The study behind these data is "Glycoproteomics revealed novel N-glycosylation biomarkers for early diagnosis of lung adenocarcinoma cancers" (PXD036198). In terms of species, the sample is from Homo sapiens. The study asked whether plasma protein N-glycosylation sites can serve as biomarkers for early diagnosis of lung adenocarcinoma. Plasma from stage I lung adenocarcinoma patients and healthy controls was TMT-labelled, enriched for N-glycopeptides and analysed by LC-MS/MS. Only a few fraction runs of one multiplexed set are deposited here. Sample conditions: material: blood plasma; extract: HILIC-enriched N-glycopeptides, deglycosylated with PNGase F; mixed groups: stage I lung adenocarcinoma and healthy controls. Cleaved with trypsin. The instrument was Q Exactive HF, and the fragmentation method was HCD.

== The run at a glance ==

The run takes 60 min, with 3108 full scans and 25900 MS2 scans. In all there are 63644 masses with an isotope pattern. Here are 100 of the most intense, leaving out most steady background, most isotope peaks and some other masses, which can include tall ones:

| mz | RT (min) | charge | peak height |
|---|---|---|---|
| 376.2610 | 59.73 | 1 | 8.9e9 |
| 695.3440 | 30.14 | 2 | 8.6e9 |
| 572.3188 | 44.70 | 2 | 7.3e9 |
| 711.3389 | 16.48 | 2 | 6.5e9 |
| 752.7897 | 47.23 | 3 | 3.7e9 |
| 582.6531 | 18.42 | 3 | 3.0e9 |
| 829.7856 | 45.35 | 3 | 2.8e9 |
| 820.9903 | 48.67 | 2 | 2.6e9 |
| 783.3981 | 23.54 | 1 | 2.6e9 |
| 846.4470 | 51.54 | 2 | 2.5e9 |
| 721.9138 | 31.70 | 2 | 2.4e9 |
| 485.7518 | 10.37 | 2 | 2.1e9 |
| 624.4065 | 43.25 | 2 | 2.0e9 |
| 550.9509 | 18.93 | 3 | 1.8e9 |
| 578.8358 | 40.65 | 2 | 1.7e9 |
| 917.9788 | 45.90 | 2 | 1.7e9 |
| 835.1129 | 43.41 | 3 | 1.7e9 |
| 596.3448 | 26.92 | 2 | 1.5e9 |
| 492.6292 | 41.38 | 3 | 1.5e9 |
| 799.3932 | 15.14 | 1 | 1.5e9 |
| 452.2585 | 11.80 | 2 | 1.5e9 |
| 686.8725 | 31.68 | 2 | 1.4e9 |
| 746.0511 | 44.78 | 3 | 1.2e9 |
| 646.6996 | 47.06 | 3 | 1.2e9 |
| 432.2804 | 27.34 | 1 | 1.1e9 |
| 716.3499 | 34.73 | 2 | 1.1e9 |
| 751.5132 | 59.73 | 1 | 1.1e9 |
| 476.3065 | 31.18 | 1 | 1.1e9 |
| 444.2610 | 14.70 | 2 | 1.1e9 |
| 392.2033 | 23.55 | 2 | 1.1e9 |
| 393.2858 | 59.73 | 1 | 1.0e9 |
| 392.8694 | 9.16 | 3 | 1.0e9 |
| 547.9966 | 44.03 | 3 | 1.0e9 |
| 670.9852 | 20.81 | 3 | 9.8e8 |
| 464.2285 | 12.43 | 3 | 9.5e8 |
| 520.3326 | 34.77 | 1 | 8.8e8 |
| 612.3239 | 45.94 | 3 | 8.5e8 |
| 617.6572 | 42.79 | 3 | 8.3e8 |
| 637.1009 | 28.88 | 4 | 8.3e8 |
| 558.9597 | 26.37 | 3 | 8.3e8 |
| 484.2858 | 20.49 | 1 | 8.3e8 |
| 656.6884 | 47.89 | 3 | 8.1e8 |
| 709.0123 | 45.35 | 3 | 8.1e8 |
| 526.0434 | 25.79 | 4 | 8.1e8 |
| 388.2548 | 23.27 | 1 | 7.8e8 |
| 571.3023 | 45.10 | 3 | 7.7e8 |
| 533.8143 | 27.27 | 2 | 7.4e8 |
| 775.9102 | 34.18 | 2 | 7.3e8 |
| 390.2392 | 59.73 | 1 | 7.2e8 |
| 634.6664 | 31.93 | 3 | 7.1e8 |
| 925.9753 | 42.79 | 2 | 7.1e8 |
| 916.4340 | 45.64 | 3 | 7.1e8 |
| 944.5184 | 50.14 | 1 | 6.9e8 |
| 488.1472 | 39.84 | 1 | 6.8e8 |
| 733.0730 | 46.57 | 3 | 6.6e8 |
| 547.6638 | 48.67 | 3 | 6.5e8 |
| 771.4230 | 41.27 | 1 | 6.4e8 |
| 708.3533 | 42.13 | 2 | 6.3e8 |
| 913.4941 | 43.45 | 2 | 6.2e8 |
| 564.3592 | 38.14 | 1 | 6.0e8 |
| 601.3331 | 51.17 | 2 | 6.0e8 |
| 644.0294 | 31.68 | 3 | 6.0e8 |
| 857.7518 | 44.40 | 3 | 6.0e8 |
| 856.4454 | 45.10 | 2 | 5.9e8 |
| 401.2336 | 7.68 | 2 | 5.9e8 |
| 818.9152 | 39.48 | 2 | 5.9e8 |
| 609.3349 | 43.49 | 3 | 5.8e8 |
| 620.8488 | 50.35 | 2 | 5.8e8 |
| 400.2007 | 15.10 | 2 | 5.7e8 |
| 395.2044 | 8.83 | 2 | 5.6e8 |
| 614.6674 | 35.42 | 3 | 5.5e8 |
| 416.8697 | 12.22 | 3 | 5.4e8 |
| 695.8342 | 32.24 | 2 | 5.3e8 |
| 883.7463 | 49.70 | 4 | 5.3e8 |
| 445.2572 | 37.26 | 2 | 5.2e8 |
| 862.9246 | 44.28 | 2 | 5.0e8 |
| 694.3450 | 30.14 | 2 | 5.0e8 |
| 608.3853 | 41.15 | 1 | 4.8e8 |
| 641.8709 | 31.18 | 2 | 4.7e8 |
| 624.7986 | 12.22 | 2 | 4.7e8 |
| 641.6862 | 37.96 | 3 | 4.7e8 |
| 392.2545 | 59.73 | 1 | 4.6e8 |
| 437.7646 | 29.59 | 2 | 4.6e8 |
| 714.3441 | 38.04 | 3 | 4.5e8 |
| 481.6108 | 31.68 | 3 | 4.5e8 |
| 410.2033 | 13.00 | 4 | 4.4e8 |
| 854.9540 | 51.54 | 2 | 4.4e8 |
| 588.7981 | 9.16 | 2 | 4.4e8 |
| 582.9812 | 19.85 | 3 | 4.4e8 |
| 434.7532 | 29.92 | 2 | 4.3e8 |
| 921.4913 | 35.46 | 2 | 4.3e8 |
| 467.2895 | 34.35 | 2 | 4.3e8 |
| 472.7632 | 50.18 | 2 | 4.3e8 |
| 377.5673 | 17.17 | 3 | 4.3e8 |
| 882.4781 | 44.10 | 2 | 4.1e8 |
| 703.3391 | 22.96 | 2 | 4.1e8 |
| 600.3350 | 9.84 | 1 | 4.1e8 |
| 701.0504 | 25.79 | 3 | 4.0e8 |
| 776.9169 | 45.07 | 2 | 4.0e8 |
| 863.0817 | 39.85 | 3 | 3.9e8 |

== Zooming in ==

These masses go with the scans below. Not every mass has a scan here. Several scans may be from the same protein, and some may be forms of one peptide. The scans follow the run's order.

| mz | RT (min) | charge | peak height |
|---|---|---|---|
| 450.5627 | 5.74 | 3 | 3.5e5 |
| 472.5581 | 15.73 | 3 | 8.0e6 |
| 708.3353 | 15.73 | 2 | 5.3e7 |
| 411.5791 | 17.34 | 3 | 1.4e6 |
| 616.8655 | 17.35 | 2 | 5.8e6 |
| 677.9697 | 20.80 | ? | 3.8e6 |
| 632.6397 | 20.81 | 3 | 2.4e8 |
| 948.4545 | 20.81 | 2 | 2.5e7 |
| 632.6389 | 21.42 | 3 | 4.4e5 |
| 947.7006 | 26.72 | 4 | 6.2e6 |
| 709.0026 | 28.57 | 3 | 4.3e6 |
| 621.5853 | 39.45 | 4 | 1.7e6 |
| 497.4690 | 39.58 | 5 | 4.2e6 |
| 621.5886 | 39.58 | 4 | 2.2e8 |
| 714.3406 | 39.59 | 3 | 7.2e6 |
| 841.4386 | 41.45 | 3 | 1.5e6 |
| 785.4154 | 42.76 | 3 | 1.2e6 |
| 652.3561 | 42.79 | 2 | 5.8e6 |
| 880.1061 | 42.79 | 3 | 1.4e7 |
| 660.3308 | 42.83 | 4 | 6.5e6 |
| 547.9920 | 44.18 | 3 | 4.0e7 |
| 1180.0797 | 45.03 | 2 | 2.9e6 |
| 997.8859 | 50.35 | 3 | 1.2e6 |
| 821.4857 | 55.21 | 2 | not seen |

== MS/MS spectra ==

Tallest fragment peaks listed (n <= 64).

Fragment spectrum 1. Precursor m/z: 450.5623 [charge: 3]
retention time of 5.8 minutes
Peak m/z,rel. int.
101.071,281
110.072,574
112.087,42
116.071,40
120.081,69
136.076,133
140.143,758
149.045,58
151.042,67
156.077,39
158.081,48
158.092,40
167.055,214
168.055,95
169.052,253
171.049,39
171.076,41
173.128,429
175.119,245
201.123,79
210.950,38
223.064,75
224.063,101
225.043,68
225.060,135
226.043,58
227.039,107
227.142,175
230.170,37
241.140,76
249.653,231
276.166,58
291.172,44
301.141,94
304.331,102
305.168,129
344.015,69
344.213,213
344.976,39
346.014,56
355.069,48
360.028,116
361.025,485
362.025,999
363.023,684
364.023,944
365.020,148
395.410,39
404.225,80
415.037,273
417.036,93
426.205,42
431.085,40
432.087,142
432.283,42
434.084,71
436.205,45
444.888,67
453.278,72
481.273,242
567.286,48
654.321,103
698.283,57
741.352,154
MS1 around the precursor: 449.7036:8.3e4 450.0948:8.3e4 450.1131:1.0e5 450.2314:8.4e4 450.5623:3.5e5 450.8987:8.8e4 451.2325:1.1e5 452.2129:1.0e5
ID: (tmt)-NHQSSYQTR (high, 99%)
Fragment annotation: {"101.071": "imm(Q)", "110.072": "imm(H)", "112.087": "imm(R-17)", "136.076": "imm(Y)", "158.092": "y1-17", "175.119": "y1", "230.170": "intact tag", "241.140": "b2(2+)", "276.166": "y2", "305.168": "b3(2+)", "344.213": "b1", "404.225": "y3", "426.205": "y7-18(2+)", "444.888": "precursor-17(3+)", "453.278": "a2", "481.273": "b2", "567.286": "y4", "654.321": "y5", "741.352": "y6"}

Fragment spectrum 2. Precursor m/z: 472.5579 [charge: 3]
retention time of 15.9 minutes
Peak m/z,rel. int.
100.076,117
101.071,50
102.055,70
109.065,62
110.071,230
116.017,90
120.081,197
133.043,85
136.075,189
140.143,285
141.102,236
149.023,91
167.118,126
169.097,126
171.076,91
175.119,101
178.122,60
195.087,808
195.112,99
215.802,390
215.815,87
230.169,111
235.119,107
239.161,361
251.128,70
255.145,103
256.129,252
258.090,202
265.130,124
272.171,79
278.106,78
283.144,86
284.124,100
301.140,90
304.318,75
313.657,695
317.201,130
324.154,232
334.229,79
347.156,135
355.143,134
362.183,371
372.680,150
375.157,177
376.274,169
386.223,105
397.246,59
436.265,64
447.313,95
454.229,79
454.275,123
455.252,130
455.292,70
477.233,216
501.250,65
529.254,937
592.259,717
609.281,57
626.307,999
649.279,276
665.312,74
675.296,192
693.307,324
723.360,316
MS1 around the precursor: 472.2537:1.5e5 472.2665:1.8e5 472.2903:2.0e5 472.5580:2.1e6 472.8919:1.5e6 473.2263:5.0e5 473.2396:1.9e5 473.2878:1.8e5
ID: (tmt)-SC(cam)DTPPPC(cam)PR (high, 99%)
Fragment annotation: {"133.043": "imm(C(cam))", "167.118": "int. PP-28", "175.119": "y1", "195.112": "int. PP", "230.169": "intact tag", "255.145": "y2-17", "258.090": "int. PC(cam)", "265.130": "y4(2+)", "272.171": "y2", "313.657": "y5(2+)", "317.201": "b1", "355.143": "int. PPC(cam)", "362.183": "y6(2+)", "477.233": "b2", "529.254": "y4", "592.259": "b3", "609.281": "y5-17", "626.307": "y5", "665.312": "a4", "675.296": "b4-18", "693.307": "b4", "723.360": "y6"}

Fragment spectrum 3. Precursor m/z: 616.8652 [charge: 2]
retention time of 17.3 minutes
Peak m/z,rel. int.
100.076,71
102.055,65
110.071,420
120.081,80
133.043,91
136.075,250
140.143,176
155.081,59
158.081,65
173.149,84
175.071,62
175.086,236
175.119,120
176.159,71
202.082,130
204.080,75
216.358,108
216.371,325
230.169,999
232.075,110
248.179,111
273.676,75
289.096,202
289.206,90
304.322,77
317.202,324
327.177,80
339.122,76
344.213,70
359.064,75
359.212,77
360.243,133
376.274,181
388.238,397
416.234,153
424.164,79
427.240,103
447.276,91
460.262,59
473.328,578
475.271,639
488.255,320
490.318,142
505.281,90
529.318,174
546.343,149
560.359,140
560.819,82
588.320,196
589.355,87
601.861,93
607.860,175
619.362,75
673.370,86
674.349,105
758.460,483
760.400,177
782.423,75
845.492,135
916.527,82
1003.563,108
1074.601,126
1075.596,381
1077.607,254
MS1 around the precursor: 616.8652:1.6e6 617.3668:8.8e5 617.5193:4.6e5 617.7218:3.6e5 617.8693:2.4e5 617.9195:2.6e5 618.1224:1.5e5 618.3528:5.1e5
ID: (tmt)-SASPTSPK(tmt) (high, 98%)
Fragment annotation: {"230.169": "intact tag", "289.206": "a1", "317.202": "b1", "360.243": "a2", "376.274": "y1", "388.238": "b2", "447.276": "a3", "473.328": "y2", "475.271": "b3", "560.359": "y3", "607.860": "precursor-18(2+)", "673.370": "b5", "758.460": "y5", "760.400": "b6", "845.492": "y6", "916.527": "y7"}

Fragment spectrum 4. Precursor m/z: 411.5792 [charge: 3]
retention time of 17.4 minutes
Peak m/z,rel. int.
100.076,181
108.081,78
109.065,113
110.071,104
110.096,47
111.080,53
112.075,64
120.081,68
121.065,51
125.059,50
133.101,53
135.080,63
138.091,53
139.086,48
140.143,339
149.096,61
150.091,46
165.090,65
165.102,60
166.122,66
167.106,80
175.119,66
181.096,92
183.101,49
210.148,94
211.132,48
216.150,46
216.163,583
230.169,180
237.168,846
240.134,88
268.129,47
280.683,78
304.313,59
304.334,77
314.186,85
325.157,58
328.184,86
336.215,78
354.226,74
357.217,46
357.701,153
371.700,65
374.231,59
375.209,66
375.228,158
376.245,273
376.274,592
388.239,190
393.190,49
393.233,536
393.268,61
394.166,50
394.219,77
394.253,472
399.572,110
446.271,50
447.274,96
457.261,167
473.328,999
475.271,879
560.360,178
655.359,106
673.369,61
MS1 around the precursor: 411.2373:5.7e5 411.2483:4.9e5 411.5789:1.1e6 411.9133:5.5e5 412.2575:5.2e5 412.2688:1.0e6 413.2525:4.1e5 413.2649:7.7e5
Same neutral mass as scan 3, at another charge and at about the same time. Recurring here: scan 3's b2, b3, b5, y1, y2 and y3.
ID: (tmt)-SASPTSPK(tmt) (fairly high, 95%)
Fragment annotation: {"230.169": "intact tag", "237.168": "y2(2+)", "280.683": "y3(2+)", "376.274": "y1", "388.239": "b2", "447.274": "a3", "457.261": "b3-18", "473.328": "y2", "475.271": "b3", "560.360": "y3", "655.359": "b5-18", "673.369": "b5"}

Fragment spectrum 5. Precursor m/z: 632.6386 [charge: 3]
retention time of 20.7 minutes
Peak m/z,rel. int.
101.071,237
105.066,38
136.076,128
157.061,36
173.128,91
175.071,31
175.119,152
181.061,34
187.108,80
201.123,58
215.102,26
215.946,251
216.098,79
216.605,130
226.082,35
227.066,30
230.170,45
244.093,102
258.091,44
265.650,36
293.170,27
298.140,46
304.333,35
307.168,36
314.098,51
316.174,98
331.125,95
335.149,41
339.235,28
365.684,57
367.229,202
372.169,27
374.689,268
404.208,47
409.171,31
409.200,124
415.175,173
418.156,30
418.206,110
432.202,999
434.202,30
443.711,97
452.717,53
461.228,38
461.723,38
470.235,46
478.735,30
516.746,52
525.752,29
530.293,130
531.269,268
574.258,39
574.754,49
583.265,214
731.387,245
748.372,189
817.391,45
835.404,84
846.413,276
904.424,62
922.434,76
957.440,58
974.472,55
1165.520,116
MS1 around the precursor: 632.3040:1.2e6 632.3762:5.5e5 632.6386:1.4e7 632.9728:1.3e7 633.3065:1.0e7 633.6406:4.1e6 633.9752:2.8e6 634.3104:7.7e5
ID: (tmt)-HYTN(deam)SSQDVTVPC(cam)R via the M+2 peak (low, 45%); (tmt)-HYTNSSQDVTVPC(cam)R via the M+3 peak (low, 40%)
The extra dalton could be deamidation or an isotope peak.
Fragment annotation (top candidate): {"101.071": "imm(Q)", "136.076": "imm(Y)", "157.061": "int. SS-18", "173.128": "int. VT-28", "175.071": "int. SS", "175.119": "y1", "187.108": "int. DV-28", "201.123": "int. VT", "215.102": "int. DV", "216.098": "int. SQ", "216.605": "y3(2+)", "230.170": "intact tag", "244.093": "int. QD", "258.091": "int. PC(cam)", "265.650": "b2(2+)", "307.168": "b3-18(2+)", "316.174": "b3(2+)", "331.125": "int. SQD", "335.149": "y2", "339.235": "a1", "367.229": "b1", "415.175": "y3-17", "418.156": "int. N(deam)SSQ", "432.202": "y3", "478.735": "y8-18(2+)", "530.293": "b2", "531.269": "y4", "731.387": "y6", "846.413": "y7", "957.440": "y8-17", "974.472": "y8"}

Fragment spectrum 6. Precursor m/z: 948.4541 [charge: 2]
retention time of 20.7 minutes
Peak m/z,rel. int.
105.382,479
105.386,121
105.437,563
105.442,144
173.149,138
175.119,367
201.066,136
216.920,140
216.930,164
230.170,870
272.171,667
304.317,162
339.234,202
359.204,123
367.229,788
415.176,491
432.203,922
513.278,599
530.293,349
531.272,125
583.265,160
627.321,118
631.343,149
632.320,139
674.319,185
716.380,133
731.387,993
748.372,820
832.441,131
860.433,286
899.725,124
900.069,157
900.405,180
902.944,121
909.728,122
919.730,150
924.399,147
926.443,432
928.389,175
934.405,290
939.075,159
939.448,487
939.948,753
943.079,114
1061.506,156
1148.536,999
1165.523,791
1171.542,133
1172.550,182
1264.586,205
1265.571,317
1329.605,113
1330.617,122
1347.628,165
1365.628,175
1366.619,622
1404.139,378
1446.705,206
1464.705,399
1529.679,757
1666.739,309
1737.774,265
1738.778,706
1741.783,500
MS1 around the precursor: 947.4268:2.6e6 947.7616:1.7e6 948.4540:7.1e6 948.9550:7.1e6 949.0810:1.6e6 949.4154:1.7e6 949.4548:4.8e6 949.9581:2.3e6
ID: (tmt)-HYTN(deam)SSQDVTVPC(cam)R via the M+2 peak (medium, 65%); (tmt)-HYTNSSQDVTVPC(cam)R via the M+3 peak (very low, 25%)
The extra dalton could be deamidation or an isotope peak.
Fragment annotation (top candidate): {"175.119": "y1", "230.170": "intact tag", "339.234": "a1", "367.229": "b1", "415.176": "y3-17", "432.203": "y3", "530.293": "b2", "531.272": "y4", "631.343": "b3", "632.320": "y5", "731.387": "y6", "1061.506": "y9", "1148.536": "y10"}

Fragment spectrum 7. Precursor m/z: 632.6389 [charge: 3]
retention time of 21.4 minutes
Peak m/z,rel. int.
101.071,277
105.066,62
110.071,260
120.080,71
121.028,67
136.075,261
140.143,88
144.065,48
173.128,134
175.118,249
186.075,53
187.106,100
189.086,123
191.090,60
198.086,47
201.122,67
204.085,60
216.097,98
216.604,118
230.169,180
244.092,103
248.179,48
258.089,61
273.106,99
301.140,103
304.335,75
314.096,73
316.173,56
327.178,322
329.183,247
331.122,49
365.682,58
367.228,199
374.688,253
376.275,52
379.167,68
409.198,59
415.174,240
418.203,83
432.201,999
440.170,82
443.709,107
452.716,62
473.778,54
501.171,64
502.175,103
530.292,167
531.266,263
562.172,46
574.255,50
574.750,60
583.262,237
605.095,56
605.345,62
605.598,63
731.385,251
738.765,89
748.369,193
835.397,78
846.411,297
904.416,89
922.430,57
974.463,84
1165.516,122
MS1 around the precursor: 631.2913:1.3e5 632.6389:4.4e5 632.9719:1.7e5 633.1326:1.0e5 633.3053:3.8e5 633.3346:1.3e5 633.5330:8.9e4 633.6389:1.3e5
ID: (tmt)-HYTN(deam)SSQDVTVPC(cam)R via the M+2 peak (low, 50%); (tmt)-HYTNSSQDVTVPC(cam)R via the M+3 peak (very low, 35%)
The extra dalton could be deamidation or an isotope peak.
Fragment annotation (top candidate): {"101.071": "imm(Q)", "110.071": "imm(H)", "136.075": "imm(Y)", "173.128": "int. VT-28", "175.118": "y1", "198.086": "int. SQ-18", "201.122": "int. VT", "216.097": "int. SQ", "216.604": "y3(2+)", "230.169": "intact tag", "244.092": "int. QD", "258.089": "int. PC(cam)", "316.173": "b3(2+)", "331.122": "int. SQD", "367.228": "b1", "415.174": "y3-17", "432.201": "y3", "530.292": "b2", "531.266": "y4", "731.385": "y6", "846.411": "y7", "974.463": "y8"}

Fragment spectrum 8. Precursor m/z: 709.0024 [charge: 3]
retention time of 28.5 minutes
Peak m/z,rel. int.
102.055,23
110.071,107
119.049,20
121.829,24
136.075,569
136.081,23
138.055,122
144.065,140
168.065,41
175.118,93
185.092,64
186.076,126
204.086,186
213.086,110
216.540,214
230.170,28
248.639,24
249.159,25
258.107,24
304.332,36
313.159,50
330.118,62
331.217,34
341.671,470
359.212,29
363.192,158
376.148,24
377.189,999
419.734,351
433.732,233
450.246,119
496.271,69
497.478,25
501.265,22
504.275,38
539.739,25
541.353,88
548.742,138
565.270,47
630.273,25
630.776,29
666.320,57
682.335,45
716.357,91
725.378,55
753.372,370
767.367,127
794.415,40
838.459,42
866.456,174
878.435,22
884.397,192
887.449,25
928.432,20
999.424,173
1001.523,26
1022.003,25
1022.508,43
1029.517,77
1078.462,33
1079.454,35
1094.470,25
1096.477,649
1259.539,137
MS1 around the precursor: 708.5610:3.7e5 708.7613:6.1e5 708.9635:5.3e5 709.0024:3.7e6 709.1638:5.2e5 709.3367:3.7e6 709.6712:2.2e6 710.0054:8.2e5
ID: (tmt)-EHEGAIYPDN(deam)TTDFQR via the M+2 peak (fairly high, 85%)
Fragment annotation: {"102.055": "imm(E)", "110.071": "imm(H)", "136.075": "imm(Y)", "175.118": "y1", "185.092": "int. PD-28", "213.086": "int. PD", "230.170": "intact tag", "248.639": "b2(2+)", "258.107": "int. EGA", "313.159": "b3(2+)", "331.217": "a1", "341.671": "b4(2+)", "359.212": "b1", "376.148": "int. YPD", "377.189": "b5(2+)", "433.732": "b6(2+)", "450.246": "y3", "496.271": "b2", "565.270": "y4", "666.320": "y5", "682.335": "b4", "725.378": "a5", "753.372": "b5", "767.367": "y6", "838.459": "a6", "866.456": "b6", "1001.523": "a7", "1029.517": "b7", "1094.470": "y9"}

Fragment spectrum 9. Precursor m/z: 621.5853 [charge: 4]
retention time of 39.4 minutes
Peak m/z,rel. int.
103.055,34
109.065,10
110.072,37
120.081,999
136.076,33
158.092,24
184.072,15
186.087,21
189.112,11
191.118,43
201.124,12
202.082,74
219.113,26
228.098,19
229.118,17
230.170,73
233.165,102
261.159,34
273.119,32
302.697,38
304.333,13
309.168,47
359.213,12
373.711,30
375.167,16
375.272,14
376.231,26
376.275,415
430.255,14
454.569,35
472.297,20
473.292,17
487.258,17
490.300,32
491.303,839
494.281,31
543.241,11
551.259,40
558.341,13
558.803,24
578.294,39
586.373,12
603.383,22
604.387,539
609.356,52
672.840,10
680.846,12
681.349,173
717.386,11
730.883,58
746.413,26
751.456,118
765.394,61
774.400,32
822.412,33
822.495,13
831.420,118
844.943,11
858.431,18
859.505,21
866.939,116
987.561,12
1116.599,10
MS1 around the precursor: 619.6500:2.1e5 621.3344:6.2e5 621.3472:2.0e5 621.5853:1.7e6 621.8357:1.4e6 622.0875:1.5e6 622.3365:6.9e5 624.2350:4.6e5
ID: (tmt)-ELHHLQEQNVSNAFLDK(tmt) via the M+3 peak (very low, 35%); (tmt)-ELHHLQEQN(deam)VSNAFLDK(tmt) via the M+2 peak (very low, 30%); (tmt)-ELHHLQEQNVSN(deam)AFLDK(tmt) via the M+2 peak (very low, 25%); (tmt)-ELHHLQEQ(deam)NVSNAFLDK(tmt) via the M+2 peak (very low, 5%)
The extra dalton could be deamidation or an isotope peak.
Fragment annotation (top candidate): {"110.072": "imm(H)", "120.081": "imm(F)", "158.092": "int. NA-28", "184.072": "int. SN-18", "186.087": "int. NA", "191.118": "int. AF-28", "201.124": "int. LD-28", "202.082": "int. SN", "219.113": "int. AF", "229.118": "int. LD", "230.170": "intact tag", "233.165": "int. FL-28", "261.159": "int. FL", "273.119": "int. SNA", "302.697": "y3(2+)", "359.213": "b1", "373.711": "b4(2+)", "376.231": "y4(2+)", "376.275": "y1", "430.255": "b5(2+)", "472.297": "b2", "473.292": "y2-18", "491.303": "y2", "494.281": "b6(2+)", "558.803": "b7(2+)", "586.373": "y3-18", "604.387": "y3", "609.356": "b3", "746.413": "b4", "751.456": "y4", "822.495": "y5", "859.505": "b5", "987.561": "b6", "1116.599": "b7"}

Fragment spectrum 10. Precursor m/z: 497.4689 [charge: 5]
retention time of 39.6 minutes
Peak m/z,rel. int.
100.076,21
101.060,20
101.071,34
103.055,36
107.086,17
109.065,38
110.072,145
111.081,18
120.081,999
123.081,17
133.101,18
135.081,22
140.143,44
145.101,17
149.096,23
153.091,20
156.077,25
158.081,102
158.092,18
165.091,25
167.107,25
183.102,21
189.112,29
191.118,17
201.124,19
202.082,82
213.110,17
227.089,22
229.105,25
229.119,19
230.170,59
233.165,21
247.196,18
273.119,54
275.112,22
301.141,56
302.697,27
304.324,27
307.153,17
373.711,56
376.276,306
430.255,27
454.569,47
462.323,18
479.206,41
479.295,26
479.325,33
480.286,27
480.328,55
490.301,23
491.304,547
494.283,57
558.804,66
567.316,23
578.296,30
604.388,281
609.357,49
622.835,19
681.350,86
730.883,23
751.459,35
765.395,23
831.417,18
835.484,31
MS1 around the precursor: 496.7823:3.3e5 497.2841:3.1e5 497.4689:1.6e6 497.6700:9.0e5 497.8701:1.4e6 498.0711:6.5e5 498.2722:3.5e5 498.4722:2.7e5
ID: (tmt)-ELHHLQEQN(deam)VSNAFLDK(tmt) via the M+2 peak (very low, 35%); (tmt)-ELHHLQEQNVSN(deam)AFLDK(tmt) via the M+2 peak (very low, 30%); (tmt)-ELHHLQEQNVSNAFLDK(tmt) via the M+3 peak (very low, 25%)
The extra dalton could be deamidation or an isotope peak.
Fragment annotation (top candidate): {"101.071": "imm(Q)", "110.072": "imm(H)", "120.081": "imm(F)", "201.124": "int. LD-28", "202.082": "int. SN", "229.119": "int. LD", "230.170": "intact tag", "273.119": "int. SNA", "302.697": "y3(2+)", "373.711": "b4(2+)", "376.276": "y1", "430.255": "b5(2+)", "491.304": "y2", "494.283": "b6(2+)", "558.804": "b7(2+)", "604.388": "y3", "609.357": "b3", "622.835": "b8(2+)", "751.459": "y4"}

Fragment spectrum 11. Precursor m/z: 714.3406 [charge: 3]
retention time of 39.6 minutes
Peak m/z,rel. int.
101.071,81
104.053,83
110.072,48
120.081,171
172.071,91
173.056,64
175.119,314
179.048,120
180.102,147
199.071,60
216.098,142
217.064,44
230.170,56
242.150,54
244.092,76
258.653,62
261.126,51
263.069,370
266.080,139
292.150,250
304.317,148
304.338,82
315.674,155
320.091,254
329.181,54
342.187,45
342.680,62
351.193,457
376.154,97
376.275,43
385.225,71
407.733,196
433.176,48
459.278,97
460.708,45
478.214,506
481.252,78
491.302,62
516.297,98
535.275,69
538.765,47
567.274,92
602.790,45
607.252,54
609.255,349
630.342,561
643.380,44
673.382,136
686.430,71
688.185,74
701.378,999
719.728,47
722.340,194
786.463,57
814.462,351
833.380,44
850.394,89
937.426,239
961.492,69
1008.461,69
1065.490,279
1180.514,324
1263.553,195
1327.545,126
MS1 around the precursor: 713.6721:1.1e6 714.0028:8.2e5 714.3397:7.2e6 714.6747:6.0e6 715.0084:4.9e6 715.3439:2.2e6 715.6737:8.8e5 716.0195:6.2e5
ID: unknown

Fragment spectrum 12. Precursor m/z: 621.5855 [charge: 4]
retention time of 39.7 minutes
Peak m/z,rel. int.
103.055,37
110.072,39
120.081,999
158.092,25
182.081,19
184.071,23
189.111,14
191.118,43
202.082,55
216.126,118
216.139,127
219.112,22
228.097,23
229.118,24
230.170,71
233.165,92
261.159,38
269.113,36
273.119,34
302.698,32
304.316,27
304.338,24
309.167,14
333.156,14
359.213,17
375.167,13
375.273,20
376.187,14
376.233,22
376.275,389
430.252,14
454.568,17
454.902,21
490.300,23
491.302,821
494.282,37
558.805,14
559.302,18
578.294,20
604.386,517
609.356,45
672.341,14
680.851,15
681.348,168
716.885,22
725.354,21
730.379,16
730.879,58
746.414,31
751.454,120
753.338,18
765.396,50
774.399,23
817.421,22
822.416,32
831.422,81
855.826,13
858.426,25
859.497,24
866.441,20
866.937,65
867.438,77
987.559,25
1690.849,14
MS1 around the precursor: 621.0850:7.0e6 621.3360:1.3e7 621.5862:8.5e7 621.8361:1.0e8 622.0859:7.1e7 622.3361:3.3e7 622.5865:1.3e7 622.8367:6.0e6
ID: (tmt)-ELHHLQEQNVSNAFLDK(tmt) via the M+3 peak (low, 40%); (tmt)-ELHHLQEQN(deam)VSNAFLDK(tmt) via the M+2 peak (very low, 35%); (tmt)-ELHHLQEQNVSN(deam)AFLDK(tmt) via the M+2 peak (very low, 20%); (tmt)-ELHHLQEQ(deam)NVSNAFLDK(tmt) via the M+2 peak (very low, 5%)
The extra dalton could be deamidation or an isotope peak.
Fragment annotation (top candidate): {"110.072": "imm(H)", "120.081": "imm(F)", "184.071": "int. SN-18", "191.118": "int. AF-28", "202.082": "int. SN", "219.112": "int. AF", "229.118": "int. LD", "230.170": "intact tag", "233.165": "int. FL-28", "261.159": "int. FL", "273.119": "int. SNA", "302.698": "y3(2+)", "333.156": "int. NAF", "359.213": "b1", "376.187": "int. FLD", "376.233": "y4(2+)", "376.275": "y1", "430.252": "b5(2+)", "491.302": "y2", "494.282": "b6(2+)", "558.805": "b7(2+)", "559.302": "b7(2+)+i", "604.386": "y3", "609.356": "b3", "746.414": "b4", "751.454": "y4", "859.497": "b5", "987.559": "b6"}

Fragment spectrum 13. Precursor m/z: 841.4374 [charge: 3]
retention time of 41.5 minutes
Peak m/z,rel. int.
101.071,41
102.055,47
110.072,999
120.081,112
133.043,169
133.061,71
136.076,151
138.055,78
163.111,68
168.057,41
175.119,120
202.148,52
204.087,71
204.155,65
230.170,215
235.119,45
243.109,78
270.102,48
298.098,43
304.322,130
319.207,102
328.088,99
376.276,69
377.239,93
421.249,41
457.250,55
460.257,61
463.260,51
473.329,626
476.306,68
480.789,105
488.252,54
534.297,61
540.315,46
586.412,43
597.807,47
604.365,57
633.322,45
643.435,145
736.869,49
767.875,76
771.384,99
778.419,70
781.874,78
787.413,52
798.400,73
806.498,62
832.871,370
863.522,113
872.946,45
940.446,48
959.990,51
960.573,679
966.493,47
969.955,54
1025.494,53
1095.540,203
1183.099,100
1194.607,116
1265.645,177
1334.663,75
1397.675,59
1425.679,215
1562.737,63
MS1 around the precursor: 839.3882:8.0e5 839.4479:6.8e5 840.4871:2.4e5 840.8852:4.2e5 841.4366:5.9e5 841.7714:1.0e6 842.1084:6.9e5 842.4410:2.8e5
ID: (tmt)-FVQGN(deam)STEVAC(cam)HPGYGLPK(tmt) via the M+2 peak (low, 55%); (tmt)-FVQGNSTEVAC(cam)HPGYGLPK(tmt) via the M+3 peak (very low, 35%)
The extra dalton could be deamidation or an isotope peak.
Fragment annotation (top candidate): {"101.071": "imm(Q)", "102.055": "imm(E)", "110.072": "imm(H)", "120.081": "imm(F)", "133.043": "imm(C(cam))", "136.076": "imm(Y)", "230.170": "intact tag", "235.119": "int. HP", "270.102": "int. C(cam)H-28", "298.098": "int. C(cam)H", "376.276": "y1", "377.239": "b1", "473.329": "y2", "476.306": "b2", "480.789": "y7(2+)", "488.252": "int. PGYGL", "586.412": "y3", "604.365": "b3", "643.435": "y4", "806.498": "y5", "863.522": "y6", "872.946": "y14(2+)", "960.573": "y7"}

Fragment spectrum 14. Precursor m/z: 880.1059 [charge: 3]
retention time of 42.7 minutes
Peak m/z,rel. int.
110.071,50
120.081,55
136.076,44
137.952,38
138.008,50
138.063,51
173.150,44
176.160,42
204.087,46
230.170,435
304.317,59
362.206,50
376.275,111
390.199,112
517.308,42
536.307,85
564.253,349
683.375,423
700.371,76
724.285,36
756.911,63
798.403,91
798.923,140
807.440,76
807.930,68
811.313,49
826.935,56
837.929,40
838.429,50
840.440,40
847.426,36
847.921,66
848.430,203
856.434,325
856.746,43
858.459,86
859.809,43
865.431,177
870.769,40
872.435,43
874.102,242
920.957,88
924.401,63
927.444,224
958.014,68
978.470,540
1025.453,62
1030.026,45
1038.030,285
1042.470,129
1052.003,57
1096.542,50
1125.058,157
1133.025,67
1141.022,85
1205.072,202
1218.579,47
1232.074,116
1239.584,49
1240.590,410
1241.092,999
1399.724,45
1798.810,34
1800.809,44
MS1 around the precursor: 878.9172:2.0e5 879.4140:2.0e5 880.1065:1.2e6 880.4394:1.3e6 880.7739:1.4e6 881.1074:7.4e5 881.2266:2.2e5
ID: (tmt)-C(cam)GNC(cam)SLTTLK(tmt)DEDFC(cam)K(tmt) via the M+3 peak (medium, 70%); (tmt)-C(cam)GN(deam)C(cam)SLTTLK(tmt)DEDFC(cam)K(tmt) via the M+2 peak (very low, 30%)
The extra dalton could be deamidation or an isotope peak.
Fragment annotation (top candidate): {"120.081": "imm(F)", "230.170": "intact tag", "362.206": "a1", "376.275": "y1", "390.199": "b1", "536.307": "y2", "683.375": "y3", "700.371": "y7(2+)", "756.911": "y8(2+)", "798.403": "y4", "798.923": "y9-17(2+)", "807.440": "y9(2+)", "927.444": "y5", "958.014": "y12(2+)", "1025.453": "y6-17", "1038.030": "y13(2+)", "1042.470": "y6", "1218.579": "b9-18", "1399.724": "y7"}

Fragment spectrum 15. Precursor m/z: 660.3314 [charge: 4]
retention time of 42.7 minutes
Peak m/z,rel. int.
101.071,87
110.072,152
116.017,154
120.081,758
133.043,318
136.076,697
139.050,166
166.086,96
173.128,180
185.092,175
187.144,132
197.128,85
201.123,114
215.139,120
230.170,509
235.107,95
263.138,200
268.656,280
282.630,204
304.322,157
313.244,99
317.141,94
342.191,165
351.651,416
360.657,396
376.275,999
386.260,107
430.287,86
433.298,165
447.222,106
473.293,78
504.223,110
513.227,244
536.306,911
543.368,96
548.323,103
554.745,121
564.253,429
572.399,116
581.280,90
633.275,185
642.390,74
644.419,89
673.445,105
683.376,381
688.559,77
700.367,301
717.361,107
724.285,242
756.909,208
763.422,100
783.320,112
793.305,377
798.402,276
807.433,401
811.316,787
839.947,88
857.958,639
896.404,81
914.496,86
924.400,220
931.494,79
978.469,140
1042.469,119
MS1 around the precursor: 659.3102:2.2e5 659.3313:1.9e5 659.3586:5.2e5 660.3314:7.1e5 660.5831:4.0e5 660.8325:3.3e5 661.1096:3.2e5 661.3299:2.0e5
ID: (tmt)-C(cam)GNC(cam)SLTTLK(tmt)DEDFC(cam)K(tmt) via the M+3 peak (low, 60%); (tmt)-C(cam)GN(deam)C(cam)SLTTLK(tmt)DEDFC(cam)K(tmt) via the M+2 peak (low, 40%)
The extra dalton could be deamidation or an isotope peak.
Fragment annotation (top candidate): {"120.081": "imm(F)", "133.043": "imm(C(cam))", "230.170": "intact tag", "268.656": "y2(2+)", "342.191": "y3(2+)", "376.275": "y1", "447.222": "b2", "513.227": "y6-17(2+)", "536.306": "y2", "572.399": "int. TLK(tmt)", "673.445": "int. TTLK(tmt)", "683.376": "y3", "700.367": "y7(2+)", "717.361": "int. K(tmt)DED", "756.909": "y8(2+)", "798.402": "y4", "807.433": "y9(2+)", "857.958": "y10(2+)", "914.496": "y11(2+)", "1042.469": "y6"}

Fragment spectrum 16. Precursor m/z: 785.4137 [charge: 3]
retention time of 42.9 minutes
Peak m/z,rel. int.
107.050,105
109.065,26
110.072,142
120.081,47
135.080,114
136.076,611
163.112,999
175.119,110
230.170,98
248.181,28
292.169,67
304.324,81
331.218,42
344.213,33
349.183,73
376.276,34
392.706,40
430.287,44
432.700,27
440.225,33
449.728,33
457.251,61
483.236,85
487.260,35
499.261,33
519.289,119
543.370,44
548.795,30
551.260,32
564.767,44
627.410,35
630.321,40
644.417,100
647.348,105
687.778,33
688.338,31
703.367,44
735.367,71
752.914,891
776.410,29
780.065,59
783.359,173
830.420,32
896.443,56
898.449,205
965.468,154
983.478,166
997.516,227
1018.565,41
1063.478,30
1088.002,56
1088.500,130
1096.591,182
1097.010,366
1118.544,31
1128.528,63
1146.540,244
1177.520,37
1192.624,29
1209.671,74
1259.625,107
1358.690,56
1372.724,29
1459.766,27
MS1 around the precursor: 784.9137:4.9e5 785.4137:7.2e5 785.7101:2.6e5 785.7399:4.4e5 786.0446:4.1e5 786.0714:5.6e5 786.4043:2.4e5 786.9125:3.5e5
ID: (tmt)-EGYSNISYIVVNHQGISSR via the M+2 peak (fairly high, 95%)
Fragment annotation: {"110.072": "imm(H)", "136.076": "imm(Y)", "175.119": "y1", "230.170": "intact tag", "331.218": "a1", "349.183": "y3", "392.706": "y7(2+)", "449.728": "y8(2+)", "499.261": "y9(2+)", "519.289": "y5", "548.795": "y10(2+)", "630.321": "y6-17", "647.348": "y6", "898.449": "y8", "997.516": "y9", "1096.591": "y10", "1209.671": "y11", "1372.724": "y12", "1459.766": "y13"}

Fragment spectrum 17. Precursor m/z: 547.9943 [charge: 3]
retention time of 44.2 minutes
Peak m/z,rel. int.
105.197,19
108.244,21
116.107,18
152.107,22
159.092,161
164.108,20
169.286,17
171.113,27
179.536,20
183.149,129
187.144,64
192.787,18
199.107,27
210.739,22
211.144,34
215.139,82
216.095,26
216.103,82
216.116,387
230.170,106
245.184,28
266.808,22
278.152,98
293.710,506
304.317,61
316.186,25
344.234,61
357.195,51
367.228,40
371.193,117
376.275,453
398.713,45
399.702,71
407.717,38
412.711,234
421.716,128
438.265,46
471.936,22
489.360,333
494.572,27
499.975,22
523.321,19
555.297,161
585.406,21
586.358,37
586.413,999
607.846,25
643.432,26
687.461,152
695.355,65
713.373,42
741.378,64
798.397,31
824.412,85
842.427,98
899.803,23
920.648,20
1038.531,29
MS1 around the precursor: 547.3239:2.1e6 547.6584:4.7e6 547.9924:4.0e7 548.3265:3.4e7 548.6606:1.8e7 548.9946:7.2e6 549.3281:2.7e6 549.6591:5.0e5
ID: (tmt)-HANWTLTPLK(tmt) via the M+3 peak (low, 60%); (tmt)-HAN(deam)WTLTPLK(tmt) via the M+2 peak (very low, 35%)
The extra dalton could be deamidation or an isotope peak.
Fragment annotation (top candidate): {"159.092": "imm(W)", "171.113": "int. TP-28", "183.149": "int. PL-28", "187.144": "int. TL-28", "199.107": "int. TP", "211.144": "int. PL", "215.139": "int. TL", "230.170": "intact tag", "245.184": "y2(2+)", "293.710": "y3(2+)", "316.186": "int. TLT", "344.234": "y4(2+)", "367.228": "b1", "376.275": "y1", "438.265": "b2", "489.360": "y2", "586.413": "y3", "687.461": "y4"}

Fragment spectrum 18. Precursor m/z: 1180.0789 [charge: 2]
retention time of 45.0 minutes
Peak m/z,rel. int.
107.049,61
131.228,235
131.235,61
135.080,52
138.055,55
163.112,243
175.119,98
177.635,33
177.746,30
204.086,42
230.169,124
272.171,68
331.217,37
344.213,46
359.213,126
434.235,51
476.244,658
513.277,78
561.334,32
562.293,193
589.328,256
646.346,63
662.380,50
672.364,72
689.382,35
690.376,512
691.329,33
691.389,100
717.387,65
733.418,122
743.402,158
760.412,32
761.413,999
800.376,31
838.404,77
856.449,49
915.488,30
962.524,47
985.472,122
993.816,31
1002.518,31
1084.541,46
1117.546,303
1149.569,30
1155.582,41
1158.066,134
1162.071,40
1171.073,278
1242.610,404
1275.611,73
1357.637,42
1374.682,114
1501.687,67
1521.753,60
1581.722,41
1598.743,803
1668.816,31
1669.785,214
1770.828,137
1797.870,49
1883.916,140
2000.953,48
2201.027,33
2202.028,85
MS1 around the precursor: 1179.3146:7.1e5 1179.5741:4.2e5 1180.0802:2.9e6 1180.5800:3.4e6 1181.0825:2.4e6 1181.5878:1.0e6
ID: (tmt)-EN(deam)LTAPGSDSAVFFEQGTTR via the M+2 peak (medium, 70%); (tmt)-ENLTAPGSDSAVFFEQGTTR via the M+3 peak (very low, 20%)
The extra dalton could be deamidation or an isotope peak.
Fragment annotation (top candidate): {"175.119": "y1", "230.169": "intact tag", "331.217": "a1", "359.213": "b1", "434.235": "y4", "562.293": "y5", "691.329": "y6", "838.404": "y7", "985.472": "y8", "1084.541": "y9", "1155.582": "y10", "1242.610": "y11", "1357.637": "y12", "1501.687": "y14", "1581.722": "y15-17", "1598.743": "y15", "1669.785": "y16", "1770.828": "y17", "1883.916": "y18"}

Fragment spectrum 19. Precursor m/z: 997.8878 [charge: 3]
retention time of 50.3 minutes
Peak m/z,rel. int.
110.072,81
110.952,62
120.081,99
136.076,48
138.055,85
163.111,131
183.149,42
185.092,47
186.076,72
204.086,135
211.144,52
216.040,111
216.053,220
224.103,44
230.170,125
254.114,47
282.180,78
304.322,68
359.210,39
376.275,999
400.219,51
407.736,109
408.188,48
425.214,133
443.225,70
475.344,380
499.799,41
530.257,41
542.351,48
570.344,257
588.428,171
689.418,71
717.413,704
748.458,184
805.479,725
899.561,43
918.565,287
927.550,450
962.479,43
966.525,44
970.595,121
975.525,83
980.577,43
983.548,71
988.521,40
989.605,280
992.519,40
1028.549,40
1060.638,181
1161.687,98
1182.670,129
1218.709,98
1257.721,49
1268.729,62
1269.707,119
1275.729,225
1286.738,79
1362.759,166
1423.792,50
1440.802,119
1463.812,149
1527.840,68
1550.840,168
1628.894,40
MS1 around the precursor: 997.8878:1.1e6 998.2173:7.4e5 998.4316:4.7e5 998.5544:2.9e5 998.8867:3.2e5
ID: (tmt)-PSVFPLAPC(cam)SRSTSGGTAALGC(cam)LVK(tmt) (high, 99%)
Fragment annotation: {"120.081": "imm(F)", "183.149": "int. PL-28", "211.144": "int. PL", "230.170": "intact tag", "282.180": "int. PLA", "376.275": "y1", "475.344": "y2", "588.428": "y3", "748.458": "y4", "805.479": "y5", "918.565": "y6", "989.605": "y7", "1060.638": "y8", "1161.687": "y9", "1218.709": "y10", "1257.721": "y11-18", "1275.729": "y11", "1362.759": "y12", "1463.812": "y13", "1550.840": "y14"}

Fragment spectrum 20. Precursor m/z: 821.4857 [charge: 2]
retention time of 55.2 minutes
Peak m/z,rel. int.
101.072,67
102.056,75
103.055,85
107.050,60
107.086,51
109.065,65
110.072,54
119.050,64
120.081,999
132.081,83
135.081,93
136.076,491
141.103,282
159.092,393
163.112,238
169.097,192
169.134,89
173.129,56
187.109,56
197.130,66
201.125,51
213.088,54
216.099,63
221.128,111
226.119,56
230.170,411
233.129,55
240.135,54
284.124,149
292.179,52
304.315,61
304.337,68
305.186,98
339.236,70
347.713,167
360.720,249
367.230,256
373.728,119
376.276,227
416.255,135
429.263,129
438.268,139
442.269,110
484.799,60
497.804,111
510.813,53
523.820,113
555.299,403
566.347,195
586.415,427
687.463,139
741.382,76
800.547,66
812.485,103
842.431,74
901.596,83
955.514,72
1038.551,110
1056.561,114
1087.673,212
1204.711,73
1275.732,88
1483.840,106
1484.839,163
ID: (tmt)-HAN(deam)WTLTPLK(tmt) via the M+2 peak (low, 55%); (tmt)-HANWTLTPLK(tmt) via the M+3 peak (very low, 35%)
The extra dalton could be deamidation or an isotope peak.
Fragment annotation (top candidate): {"110.072": "imm(H)", "159.092": "imm(W)", "230.170": "intact tag", "339.236": "a1", "367.230": "b1", "376.276": "y1", "438.268": "b2", "586.415": "y3", "687.463": "y4", "800.547": "y5", "901.596": "y6", "1087.673": "y7"}

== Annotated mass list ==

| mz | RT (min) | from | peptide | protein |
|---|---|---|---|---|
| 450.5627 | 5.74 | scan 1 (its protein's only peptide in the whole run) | (tmt)-NHQSSYQTR | PON1 (rests on one peptide) |
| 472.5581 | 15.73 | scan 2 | (tmt)-SC(cam)DTPPPC(cam)PR | IGHG3 |
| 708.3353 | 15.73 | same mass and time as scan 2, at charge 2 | (tmt)-SC(cam)DTPPPC(cam)PR | IGHG3 |
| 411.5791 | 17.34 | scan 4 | (tmt)-SASPTSPK(tmt) | Immunoglobulin alpha-2 heavy chain (P0DOX2) |
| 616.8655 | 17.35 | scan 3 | (tmt)-SASPTSPK(tmt) | Immunoglobulin alpha-2 heavy chain (P0DOX2) |
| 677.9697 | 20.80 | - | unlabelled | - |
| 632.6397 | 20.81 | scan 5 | (tmt)-HYTN(deam)SSQDVTVPC(cam)R via the M+2 peak (uncertain) | Immunoglobulin alpha-2 heavy chain (P0DOX2) (or a close relative) |
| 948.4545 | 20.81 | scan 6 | (tmt)-HYTN(deam)SSQDVTVPC(cam)R via the M+2 peak (uncertain) | Immunoglobulin alpha-2 heavy chain (P0DOX2) (or a close relative) |
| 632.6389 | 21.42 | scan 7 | (tmt)-HYTN(deam)SSQDVTVPC(cam)R via the M+2 peak (uncertain) | Immunoglobulin alpha-2 heavy chain (P0DOX2) (or a close relative) |
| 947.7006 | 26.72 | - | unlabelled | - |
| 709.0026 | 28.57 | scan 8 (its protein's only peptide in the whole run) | (tmt)-EHEGAIYPDN(deam)TTDFQR via the M+2 peak | CP (rests on one peptide) |
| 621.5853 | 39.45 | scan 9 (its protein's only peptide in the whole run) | (tmt)-ELHHLQEQNVSNAFLDK(tmt) via the M+3 peak (uncertain) | CP (rests on one peptide) |
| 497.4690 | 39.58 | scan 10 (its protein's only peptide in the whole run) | (tmt)-ELHHLQEQN(deam)VSNAFLDK(tmt) via the M+2 peak (uncertain) | CP (rests on one peptide) |
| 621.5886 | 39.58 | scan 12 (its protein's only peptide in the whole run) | (tmt)-ELHHLQEQNVSNAFLDK(tmt) via the M+3 peak (uncertain) | CP (rests on one peptide) |
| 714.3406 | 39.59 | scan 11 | unlabelled | - |
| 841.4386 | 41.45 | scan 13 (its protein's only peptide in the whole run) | (tmt)-FVQGN(deam)STEVAC(cam)HPGYGLPK(tmt) via the M+2 peak (uncertain) | CFHR3 (rests on one peptide) |
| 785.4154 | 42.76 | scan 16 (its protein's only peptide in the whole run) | (tmt)-EGYSNISYIVVNHQGISSR via the M+2 peak | SELENOP (rests on one peptide) |
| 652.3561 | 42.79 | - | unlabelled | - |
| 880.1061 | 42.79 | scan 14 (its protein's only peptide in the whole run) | (tmt)-C(cam)GNC(cam)SLTTLK(tmt)DEDFC(cam)K(tmt) via the M+3 peak (uncertain) | SELENOP (rests on one peptide) |
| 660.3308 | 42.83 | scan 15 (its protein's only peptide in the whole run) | (tmt)-C(cam)GNC(cam)SLTTLK(tmt)DEDFC(cam)K(tmt) via the M+3 peak (uncertain) | SELENOP (rests on one peptide) |
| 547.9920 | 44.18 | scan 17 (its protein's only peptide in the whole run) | (tmt)-HANWTLTPLK(tmt) via the M+3 peak (uncertain) | PON1 (rests on one peptide) |
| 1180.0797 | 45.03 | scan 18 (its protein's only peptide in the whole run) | (tmt)-EN(deam)LTAPGSDSAVFFEQGTTR via the M+2 peak (uncertain) | CP (rests on one peptide) |
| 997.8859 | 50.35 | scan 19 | (tmt)-PSVFPLAPC(cam)SRSTSGGTAALGC(cam)LVK(tmt) | IGHG3 |
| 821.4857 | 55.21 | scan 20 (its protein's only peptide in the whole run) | (tmt)-HAN(deam)WTLTPLK(tmt) via the M+2 peak (uncertain) | PON1 (rests on one peptide) |

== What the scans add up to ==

- Scans 1, 17 and 20: 2 peptides of Serum paraoxonase/arylesterase 1 (PON1, P27169). These scans cover residues 19-27 and 251-260 of its 355 residues.
- Scans 2 and 19: 2 peptides of Immunoglobulin heavy constant gamma 3 (IGHG3, P01860). These scans cover residues 6-30 and 119-128 of its 446 residues.
- Scans 3, 4, 5, 6 and 7: 2 peptides of Immunoglobulin alpha-2 heavy chain (P0DOX2). These scans cover residues 115-122 and 204-217 of its 455 residues. 1 of the peptides could also come from a close relative.
- Scans 8, 9, 10, 12 and 18: 3 peptides of Ceruloplasmin (CP, P00450). These scans cover residues 129-144, 396-415 and 754-770 of its 1065 residues.
- Scans 14, 15 and 16: 2 peptides of Selenoprotein P (SELENOP, P49908). These scans cover residues 79-97 and 172-187 of its 381 residues.